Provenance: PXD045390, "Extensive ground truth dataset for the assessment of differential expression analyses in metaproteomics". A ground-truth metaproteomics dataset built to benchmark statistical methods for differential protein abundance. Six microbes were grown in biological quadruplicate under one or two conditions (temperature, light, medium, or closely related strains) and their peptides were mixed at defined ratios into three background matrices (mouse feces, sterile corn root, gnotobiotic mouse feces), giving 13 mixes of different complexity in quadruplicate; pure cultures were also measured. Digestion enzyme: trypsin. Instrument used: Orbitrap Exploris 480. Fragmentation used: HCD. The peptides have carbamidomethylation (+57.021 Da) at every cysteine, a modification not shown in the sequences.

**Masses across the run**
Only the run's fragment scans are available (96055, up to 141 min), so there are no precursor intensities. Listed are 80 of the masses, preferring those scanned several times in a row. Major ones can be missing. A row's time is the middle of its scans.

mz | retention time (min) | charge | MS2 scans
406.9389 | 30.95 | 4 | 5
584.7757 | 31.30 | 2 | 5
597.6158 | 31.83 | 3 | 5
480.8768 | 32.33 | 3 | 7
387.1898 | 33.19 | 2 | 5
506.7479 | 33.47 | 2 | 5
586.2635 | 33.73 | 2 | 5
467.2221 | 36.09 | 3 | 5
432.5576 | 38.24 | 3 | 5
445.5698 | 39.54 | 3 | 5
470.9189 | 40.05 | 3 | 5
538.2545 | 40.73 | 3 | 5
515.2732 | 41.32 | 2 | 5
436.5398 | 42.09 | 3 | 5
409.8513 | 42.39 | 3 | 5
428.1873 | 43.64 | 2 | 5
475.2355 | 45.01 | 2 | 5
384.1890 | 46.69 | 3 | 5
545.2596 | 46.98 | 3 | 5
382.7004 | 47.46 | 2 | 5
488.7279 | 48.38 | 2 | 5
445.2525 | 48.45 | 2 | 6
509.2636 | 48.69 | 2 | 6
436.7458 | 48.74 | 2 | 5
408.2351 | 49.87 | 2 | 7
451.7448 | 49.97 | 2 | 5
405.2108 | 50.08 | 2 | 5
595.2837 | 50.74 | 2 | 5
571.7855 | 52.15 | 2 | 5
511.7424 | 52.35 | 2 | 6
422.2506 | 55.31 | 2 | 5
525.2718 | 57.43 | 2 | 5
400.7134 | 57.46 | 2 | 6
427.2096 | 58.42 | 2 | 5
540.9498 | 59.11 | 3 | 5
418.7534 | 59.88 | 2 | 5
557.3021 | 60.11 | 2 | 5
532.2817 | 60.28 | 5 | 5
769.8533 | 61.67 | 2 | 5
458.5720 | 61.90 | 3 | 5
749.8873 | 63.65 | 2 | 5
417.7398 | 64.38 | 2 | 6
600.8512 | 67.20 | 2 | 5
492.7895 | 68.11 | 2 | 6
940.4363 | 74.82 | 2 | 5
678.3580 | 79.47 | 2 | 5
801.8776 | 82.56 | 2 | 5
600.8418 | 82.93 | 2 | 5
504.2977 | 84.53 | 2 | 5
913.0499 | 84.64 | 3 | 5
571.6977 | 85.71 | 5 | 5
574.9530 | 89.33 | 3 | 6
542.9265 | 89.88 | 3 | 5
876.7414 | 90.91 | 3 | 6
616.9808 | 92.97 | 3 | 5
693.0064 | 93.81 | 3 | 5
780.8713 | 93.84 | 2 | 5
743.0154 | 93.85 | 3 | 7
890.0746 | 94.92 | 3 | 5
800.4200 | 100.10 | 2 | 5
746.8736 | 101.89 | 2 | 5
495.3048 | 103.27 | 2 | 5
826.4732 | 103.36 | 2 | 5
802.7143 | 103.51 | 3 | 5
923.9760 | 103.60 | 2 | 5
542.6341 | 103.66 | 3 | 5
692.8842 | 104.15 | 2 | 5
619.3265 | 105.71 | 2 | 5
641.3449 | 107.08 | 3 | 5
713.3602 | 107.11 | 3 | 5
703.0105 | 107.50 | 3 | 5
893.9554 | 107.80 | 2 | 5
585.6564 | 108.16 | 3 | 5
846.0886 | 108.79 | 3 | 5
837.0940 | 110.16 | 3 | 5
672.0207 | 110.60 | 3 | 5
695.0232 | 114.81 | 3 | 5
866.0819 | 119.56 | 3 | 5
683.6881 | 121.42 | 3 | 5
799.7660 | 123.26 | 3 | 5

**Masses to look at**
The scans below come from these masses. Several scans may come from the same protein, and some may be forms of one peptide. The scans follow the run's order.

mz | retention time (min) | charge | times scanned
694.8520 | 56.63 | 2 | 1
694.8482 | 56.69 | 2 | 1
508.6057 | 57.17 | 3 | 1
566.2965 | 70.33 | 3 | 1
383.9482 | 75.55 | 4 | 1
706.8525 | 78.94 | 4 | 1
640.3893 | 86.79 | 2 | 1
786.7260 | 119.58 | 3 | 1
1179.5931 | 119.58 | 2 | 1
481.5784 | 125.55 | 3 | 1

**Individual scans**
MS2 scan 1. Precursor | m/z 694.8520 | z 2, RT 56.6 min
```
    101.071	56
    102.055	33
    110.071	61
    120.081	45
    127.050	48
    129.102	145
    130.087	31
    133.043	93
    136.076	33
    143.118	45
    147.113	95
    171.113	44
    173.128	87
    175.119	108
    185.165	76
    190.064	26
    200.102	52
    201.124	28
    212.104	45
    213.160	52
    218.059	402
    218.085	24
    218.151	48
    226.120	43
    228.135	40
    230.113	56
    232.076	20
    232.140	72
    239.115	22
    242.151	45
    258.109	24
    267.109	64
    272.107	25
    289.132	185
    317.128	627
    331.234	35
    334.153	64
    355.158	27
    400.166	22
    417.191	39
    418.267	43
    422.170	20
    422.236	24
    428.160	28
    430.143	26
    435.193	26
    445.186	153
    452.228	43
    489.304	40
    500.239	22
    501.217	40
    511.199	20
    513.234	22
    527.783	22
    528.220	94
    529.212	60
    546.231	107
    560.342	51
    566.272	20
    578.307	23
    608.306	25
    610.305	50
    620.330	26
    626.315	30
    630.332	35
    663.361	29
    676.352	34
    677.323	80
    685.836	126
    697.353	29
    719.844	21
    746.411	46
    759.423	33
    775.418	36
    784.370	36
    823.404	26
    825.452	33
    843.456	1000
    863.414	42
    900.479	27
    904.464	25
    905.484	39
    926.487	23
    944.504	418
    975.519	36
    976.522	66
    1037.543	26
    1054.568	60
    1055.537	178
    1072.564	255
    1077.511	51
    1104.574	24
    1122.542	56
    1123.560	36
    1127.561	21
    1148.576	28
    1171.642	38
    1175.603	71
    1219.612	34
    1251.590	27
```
Peptide matches:
* CGVQTPGEAASLAK [90%]
Marked peaks: 147.113 (y1), 218.151 (y2), 331.234 (y3), 418.267 (y4), 489.304 (y5), 560.342 (y6), 746.411 (y8), 843.456 (y9), 422.236 (y9^2+), 944.504 (y10), 1072.564 (y11), 1171.642 (y12), 218.059 (b2), 317.128 (b3), 445.186 (b4), 546.231 (b5), 129.102 (y1-H2O), 130.087 (y1-NH3), 201.124 (y2-NH3), 825.452 (y9-H2O), 926.487 (y10-H2O), 1055.537 (y11-NH3), 527.783 (y11-H2O^2+), 428.160 (b4-NH3), 528.220 (b5-H2O), 529.212 (b5-NH3), 133.043 (a1), 190.064 (a2), 289.132 (a3), 417.191 (a4), 685.836 (prec-H2O^2+), 212.104 (internal QT-H2O), 228.135 (internal VQ), 230.113 (internal QT), 258.109 (internal GEA), 513.234 (internal PGEAAS), 101.071 (Imm-Q), 102.055 (Imm-E)

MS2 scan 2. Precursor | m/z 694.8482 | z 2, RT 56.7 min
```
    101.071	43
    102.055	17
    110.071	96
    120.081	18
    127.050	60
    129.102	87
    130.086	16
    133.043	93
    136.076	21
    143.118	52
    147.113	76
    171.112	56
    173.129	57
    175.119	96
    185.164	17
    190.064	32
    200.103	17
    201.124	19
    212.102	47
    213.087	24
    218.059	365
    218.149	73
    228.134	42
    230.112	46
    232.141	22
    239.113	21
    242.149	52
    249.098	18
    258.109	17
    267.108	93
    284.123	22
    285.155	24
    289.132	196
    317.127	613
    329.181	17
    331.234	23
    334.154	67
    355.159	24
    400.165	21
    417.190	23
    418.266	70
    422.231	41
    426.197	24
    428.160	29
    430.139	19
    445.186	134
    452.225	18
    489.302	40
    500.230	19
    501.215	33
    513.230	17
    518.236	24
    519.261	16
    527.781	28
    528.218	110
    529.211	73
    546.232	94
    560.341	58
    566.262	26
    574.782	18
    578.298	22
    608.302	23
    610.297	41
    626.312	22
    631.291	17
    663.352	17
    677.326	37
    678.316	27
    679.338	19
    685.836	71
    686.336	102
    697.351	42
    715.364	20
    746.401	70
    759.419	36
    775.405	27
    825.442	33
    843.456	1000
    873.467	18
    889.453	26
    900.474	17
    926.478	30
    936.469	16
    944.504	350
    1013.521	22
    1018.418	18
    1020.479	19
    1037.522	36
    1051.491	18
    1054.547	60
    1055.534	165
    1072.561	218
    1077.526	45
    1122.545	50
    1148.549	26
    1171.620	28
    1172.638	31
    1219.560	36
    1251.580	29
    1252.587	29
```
The same precursor as scan 1 and at about the same time. Recurring here: that scan's y5, y6, y8, y9, y9^2+, y10, y11 and y12.
Peptide matches:
* CGVQTPGEAASLAK [99%]
Marked peaks: 147.113 (y1), 218.149 (y2), 331.234 (y3), 418.266 (y4), 489.302 (y5), 560.341 (y6), 746.401 (y8), 843.456 (y9), 422.231 (y9^2+), 944.504 (y10), 1072.561 (y11), 1171.620 (y12), 218.059 (b2), 317.127 (b3), 445.186 (b4), 546.232 (b5), 129.102 (y1-H2O), 130.086 (y1-NH3), 201.124 (y2-NH3), 825.442 (y9-H2O), 1054.547 (y11-H2O), 1055.534 (y11-NH3), 527.781 (y11-H2O^2+), 428.160 (b4-NH3), 528.218 (b5-H2O), 529.211 (b5-NH3), 133.043 (a1), 190.064 (a2), 289.132 (a3), 417.190 (a4), 518.236 (a5), 685.836 (prec-H2O^2+), 686.336 (prec-NH3^2+), 212.102 (internal QT-H2O), 228.134 (internal VQ), 230.112 (internal QT), 258.109 (internal GEA), 284.123 (internal PGE), 285.155 (internal GVQ), 329.181 (internal VQT), 355.159 (internal PGEA), 426.197 (internal PGEAA), 513.230 (internal PGEAAS), 101.071 (Imm-Q), 102.055 (Imm-E)

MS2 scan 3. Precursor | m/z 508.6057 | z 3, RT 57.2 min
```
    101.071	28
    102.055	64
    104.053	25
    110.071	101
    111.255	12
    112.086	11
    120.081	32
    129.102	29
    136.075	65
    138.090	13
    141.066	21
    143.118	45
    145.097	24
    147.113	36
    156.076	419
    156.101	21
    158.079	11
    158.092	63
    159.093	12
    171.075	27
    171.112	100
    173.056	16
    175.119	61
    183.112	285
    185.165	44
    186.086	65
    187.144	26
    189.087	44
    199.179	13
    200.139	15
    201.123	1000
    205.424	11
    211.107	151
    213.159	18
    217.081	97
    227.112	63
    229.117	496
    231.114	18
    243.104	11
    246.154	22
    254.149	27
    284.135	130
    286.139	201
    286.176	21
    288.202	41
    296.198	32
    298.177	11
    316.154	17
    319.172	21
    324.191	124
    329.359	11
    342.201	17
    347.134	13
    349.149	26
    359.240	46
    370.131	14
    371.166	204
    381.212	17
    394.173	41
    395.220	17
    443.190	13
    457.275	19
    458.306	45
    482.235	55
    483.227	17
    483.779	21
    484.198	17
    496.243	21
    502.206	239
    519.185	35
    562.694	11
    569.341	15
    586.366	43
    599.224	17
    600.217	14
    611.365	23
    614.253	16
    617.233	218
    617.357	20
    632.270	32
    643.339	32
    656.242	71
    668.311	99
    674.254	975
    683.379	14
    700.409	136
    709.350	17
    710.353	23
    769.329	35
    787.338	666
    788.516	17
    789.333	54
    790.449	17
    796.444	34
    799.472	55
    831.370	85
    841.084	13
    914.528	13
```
Peptide matches: unknown
Several fragments fit a peptide of similar m/z: EVLGDMSGAH, 2+, precursor 508.23. Ions: 156.076 (y1), 227.112 (y2), 229.117 (b2), 284.135 (y3), 342.201 (b3), 371.166 (y4), 502.206 (y5), 617.233 (y6), 674.254 (y7), 787.338 (y8)

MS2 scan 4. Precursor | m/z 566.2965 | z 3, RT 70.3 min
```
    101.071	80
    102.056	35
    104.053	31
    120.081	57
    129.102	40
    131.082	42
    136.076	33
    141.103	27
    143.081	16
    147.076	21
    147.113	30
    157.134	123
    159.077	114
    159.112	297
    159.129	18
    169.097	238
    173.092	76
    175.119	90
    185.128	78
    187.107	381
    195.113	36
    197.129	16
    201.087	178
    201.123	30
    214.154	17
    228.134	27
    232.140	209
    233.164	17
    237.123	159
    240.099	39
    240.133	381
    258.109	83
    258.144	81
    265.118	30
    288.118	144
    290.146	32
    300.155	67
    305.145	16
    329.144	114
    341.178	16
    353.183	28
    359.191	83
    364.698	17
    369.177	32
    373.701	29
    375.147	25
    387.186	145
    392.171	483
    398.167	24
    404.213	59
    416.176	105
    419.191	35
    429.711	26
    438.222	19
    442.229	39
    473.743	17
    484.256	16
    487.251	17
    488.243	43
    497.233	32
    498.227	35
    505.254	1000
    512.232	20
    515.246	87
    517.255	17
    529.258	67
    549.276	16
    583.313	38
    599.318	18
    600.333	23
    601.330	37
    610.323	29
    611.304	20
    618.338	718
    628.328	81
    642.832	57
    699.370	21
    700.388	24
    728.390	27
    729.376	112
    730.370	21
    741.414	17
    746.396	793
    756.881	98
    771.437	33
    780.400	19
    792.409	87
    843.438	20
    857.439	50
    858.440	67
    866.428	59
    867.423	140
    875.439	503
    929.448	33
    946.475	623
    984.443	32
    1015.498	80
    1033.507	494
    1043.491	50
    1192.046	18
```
Peptide matches:
* IADLSTPRPVIDEDR [90%]
Marked peaks: 175.119 (y1), 290.146 (y2), 419.191 (y3), 599.318 (y10^2+), 642.832 (y11^2+), 699.370 (y12^2+), 756.881 (y13^2+), 792.409 (y14^2+), 185.128 (b2), 300.155 (b3), 601.330 (b6), 583.313 (b6-H2O), 157.134 (a2), 102.056 (Imm-E)
Likely co-fragmented peptide: VSAEQILCGR, 2+, precursor 566.79. Ions: 187.107 (b2), 232.140 (y2), 258.144 (b3), 387.186 (b4), 392.171 (y3), 505.254 (y4), 515.246 (b5), 618.338 (y5), 628.328 (b6), 741.414 (b7), 746.396 (y6), 875.439 (y7), 946.475 (y8), 1033.507 (y9)

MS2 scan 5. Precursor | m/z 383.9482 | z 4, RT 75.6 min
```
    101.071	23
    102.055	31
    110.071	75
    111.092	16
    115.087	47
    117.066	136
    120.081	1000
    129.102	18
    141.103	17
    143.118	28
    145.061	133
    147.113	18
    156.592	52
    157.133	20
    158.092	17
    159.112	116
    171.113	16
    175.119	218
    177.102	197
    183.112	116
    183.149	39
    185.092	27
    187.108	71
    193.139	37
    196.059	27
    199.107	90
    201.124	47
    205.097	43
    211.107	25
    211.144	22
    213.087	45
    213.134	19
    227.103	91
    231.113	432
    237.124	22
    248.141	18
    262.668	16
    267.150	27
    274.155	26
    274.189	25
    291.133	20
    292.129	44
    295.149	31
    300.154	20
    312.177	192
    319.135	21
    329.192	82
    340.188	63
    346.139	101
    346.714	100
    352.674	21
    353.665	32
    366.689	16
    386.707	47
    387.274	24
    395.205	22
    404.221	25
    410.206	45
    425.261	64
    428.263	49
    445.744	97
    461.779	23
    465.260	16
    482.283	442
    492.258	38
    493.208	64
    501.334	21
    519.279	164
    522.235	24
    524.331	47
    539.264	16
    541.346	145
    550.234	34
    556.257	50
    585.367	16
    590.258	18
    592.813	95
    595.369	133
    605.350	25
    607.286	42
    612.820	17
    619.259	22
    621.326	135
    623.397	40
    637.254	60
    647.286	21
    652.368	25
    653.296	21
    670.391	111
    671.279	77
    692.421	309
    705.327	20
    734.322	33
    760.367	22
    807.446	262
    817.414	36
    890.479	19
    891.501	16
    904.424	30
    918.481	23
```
Peptide matches: unidentified

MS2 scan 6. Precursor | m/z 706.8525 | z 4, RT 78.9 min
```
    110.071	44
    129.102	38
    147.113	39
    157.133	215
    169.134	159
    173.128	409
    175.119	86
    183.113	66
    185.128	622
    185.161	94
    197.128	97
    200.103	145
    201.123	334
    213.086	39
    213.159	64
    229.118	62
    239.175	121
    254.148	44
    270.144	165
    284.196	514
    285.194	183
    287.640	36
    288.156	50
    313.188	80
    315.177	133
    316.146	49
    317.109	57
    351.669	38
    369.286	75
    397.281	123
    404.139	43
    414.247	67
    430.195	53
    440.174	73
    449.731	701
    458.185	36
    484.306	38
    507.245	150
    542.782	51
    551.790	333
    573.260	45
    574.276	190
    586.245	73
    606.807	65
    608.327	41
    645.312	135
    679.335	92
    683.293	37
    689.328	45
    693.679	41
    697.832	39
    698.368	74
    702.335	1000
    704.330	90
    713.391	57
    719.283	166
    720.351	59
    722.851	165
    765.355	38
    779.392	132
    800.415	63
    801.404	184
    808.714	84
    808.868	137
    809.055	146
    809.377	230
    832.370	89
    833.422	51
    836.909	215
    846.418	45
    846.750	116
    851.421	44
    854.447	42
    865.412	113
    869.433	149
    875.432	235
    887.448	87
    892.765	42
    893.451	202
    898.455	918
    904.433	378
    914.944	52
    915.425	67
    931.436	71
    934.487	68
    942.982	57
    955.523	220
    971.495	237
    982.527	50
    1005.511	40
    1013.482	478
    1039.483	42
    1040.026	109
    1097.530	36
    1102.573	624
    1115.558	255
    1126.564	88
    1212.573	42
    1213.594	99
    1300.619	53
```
Peptide matches:
* ISSLSEEHGVIDLSSCTGPRPQIGER [99%]
Marked peaks: 175.119 (y1), 679.335 (y12^2+), 722.851 (y13^2+), 779.392 (y14^2+), 836.909 (y15^2+), 893.451 (y16^2+), 942.982 (y17^2+), 971.495 (y18^2+), 1040.026 (y19^2+), 693.679 (y19^3+), 1212.573 (y22^2+), 808.714 (y22^3+), 846.418 (y23^3+), 875.432 (y24^3+), 904.433 (y25^3+), 201.123 (b2), 288.156 (b3), 183.113 (b2-H2O), 270.144 (b3-H2O), 865.412 (b8-H2O), 173.128 (a2), 110.071 (Imm-H), 809.055 (y22^3+ isotope), 846.750 (y23^3+ isotope)

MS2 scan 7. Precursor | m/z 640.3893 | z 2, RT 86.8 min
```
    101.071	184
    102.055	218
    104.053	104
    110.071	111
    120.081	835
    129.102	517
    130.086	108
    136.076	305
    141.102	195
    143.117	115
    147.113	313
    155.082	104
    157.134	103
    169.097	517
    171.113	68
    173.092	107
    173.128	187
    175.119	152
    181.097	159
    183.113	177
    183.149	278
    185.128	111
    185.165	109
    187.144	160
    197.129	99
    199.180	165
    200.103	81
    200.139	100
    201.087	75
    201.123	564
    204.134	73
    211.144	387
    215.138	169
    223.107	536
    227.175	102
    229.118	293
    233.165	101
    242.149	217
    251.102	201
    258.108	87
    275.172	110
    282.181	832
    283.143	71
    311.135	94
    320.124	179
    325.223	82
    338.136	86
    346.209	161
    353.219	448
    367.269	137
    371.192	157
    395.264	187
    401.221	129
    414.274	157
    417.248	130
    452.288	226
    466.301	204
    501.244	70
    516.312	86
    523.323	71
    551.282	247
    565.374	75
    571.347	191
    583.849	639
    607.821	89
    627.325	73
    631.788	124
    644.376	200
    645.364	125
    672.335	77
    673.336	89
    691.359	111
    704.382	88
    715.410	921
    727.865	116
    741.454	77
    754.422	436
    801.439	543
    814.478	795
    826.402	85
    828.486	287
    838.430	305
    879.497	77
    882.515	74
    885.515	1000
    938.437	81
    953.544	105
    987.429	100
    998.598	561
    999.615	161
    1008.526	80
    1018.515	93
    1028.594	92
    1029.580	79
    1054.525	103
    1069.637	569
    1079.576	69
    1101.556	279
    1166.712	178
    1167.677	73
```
Peptide matches:
* IPALAVAQVAAGAK [99%]
Marked peaks: 147.113 (y1), 275.172 (y3), 346.209 (y4), 417.248 (y5), 516.312 (y6), 644.376 (y7), 715.410 (y8), 814.478 (y9), 885.515 (y10), 998.598 (y11), 1069.637 (y12), 583.849 (y13^2+), 211.144 (b2), 282.181 (b3), 395.264 (b4), 466.301 (b5), 565.374 (b6), 129.102 (y1-H2O), 130.086 (y1-NH3), 200.139 (y2-H2O), 201.123 (y2-NH3), 183.149 (a2), 367.269 (a4), 200.103 (internal AAG), 242.149 (internal AVA), 353.219 (internal PALA), 452.288 (internal PALAV), 523.323 (internal PALAVA), 101.071 (Imm-Q)

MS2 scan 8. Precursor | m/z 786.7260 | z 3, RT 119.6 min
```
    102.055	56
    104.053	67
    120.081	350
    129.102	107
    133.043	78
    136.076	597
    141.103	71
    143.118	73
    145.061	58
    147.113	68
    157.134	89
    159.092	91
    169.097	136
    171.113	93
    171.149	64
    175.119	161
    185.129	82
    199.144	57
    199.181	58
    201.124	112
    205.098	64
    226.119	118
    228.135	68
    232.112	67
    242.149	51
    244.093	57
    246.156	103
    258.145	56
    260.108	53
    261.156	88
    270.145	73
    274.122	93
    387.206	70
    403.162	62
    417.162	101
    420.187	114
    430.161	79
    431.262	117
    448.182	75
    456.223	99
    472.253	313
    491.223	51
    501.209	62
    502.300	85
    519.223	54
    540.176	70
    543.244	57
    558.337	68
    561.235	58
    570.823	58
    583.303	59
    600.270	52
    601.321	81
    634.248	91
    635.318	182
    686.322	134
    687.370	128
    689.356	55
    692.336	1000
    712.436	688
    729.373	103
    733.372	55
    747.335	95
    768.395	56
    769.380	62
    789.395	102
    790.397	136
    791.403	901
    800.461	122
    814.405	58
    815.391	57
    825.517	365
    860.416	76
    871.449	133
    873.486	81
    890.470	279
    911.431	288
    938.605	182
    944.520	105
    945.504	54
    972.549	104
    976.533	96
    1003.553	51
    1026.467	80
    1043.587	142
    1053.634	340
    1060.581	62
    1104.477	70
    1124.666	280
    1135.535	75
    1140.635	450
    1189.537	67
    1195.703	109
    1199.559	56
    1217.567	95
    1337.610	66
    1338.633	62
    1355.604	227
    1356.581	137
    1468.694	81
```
Peptide matches:
* ALTSDLQGFSDYGLVVGYPEAR [99%]
Marked peaks: 175.119 (y1), 246.156 (y2), 472.253 (y4), 635.318 (y5), 692.336 (y6), 791.403 (y7), 890.470 (y8), 1003.553 (y9), 1060.581 (y10), 815.391 (y15^2+), 185.129 (b2), 601.321 (b6), 729.373 (b7), 1135.535 (b11), 1355.604 (b13), 1468.694 (b14), 387.206 (y7-H2O^2+), 583.303 (b6-H2O), 768.395 (b8-H2O), 769.380 (b8-NH3), 1337.610 (b13-H2O), 157.134 (a2), 420.187 (internal QGFS), 102.055 (Imm-E), 120.081 (Imm-F), 136.076 (Imm-Y)

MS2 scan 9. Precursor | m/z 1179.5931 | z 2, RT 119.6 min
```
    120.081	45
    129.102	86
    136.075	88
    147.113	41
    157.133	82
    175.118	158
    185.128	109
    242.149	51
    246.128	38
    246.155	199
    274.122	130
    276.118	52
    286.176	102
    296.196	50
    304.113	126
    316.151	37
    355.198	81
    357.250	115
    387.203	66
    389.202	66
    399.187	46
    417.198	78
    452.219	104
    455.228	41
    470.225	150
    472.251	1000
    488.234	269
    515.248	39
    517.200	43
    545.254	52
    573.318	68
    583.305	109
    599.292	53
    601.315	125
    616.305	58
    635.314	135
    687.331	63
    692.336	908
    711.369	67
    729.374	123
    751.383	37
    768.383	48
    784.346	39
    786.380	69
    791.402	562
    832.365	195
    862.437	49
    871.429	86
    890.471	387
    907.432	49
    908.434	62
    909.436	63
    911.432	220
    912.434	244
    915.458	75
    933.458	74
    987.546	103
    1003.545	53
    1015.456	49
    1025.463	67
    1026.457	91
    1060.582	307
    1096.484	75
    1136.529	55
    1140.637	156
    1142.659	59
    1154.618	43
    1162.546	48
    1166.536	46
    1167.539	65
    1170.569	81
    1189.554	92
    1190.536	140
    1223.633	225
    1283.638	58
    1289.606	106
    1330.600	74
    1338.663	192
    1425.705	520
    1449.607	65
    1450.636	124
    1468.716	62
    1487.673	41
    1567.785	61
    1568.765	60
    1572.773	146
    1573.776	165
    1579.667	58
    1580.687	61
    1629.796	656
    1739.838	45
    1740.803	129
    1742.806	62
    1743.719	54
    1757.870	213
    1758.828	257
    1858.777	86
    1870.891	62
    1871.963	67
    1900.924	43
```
Same neutral mass as scan 8, in a different charge state and at about the same time. The peaks in common include scan 8's y2, y4, y5, y6, y7, y8, y9 and y10.
Peptide matches:
* ALTSDLQGFSDYGLVVGYPEAR [90%]
Marked peaks: 175.118 (y1), 246.155 (y2), 472.251 (y4), 635.314 (y5), 692.336 (y6), 791.402 (y7), 890.471 (y8), 1003.545 (y9), 1060.582 (y10), 1223.633 (y11), 1338.663 (y12), 1425.705 (y13), 1572.773 (y14), 1629.796 (y15), 1757.870 (y16), 185.128 (b2), 286.176 (b3), 488.234 (b5), 601.315 (b6), 729.374 (b7), 933.458 (b9), 1468.716 (b14), 1567.785 (b15), 455.228 (y4-NH3), 1739.838 (y16-H2O), 1740.803 (y16-NH3), 355.198 (b4-H2O), 470.225 (b5-H2O), 583.305 (b6-H2O), 711.369 (b7-H2O), 768.383 (b8-H2O), 915.458 (b9-H2O), 157.133 (a2), 1170.569 (prec-H2O^2+), 242.149 (internal LQ), 304.113 (internal TSD), 316.151 (internal SDL), 417.198 (internal LTSD), 120.081 (Imm-F), 136.075 (Imm-Y), 1573.776 (y14 isotope)

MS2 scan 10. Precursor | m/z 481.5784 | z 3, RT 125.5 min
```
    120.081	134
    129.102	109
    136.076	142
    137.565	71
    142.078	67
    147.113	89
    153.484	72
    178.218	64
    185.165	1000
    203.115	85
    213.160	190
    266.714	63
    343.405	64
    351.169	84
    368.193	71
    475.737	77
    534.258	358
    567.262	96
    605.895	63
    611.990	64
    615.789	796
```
Peptide matches: no confident match

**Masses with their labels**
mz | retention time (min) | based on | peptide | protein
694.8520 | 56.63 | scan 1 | CGVQTPGEAASLAK | D-serine dehydratase-like domain-containing protein (Q1M5N8)
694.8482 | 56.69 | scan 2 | CGVQTPGEAASLAK | D-serine dehydratase-like domain-containing protein (Q1M5N8)
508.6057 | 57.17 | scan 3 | no label | -
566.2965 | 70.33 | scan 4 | IADLSTPRPVIDEDR | D-serine dehydratase-like domain-containing protein (Q1M5N8)
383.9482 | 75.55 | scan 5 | no label | -
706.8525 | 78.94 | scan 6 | ISSLSEEHGVIDLSSCTGPRPQIGER | D-serine dehydratase-like domain-containing protein (Q1M5N8)
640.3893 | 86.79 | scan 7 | IPALAVAQVAAGAK | D-serine dehydratase-like domain-containing protein (Q1M5N8)
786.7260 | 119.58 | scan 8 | ALTSDLQGFSDYGLVVGYPEAR | D-serine dehydratase-like domain-containing protein (Q1M5N8)
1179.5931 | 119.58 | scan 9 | ALTSDLQGFSDYGLVVGYPEAR | D-serine dehydratase-like domain-containing protein (Q1M5N8)
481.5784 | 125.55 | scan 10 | no label | -

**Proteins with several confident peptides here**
- Scans 1, 2, 4, 6, 7, 8 and 9: 5 peptides of D-serine dehydratase-like domain-containing protein (pRL110498, Q1M5N8, Rhizobium johnstonii). These scans cover residues 16-30, 58-71, 153-166 and 280-327 of its 366 residues.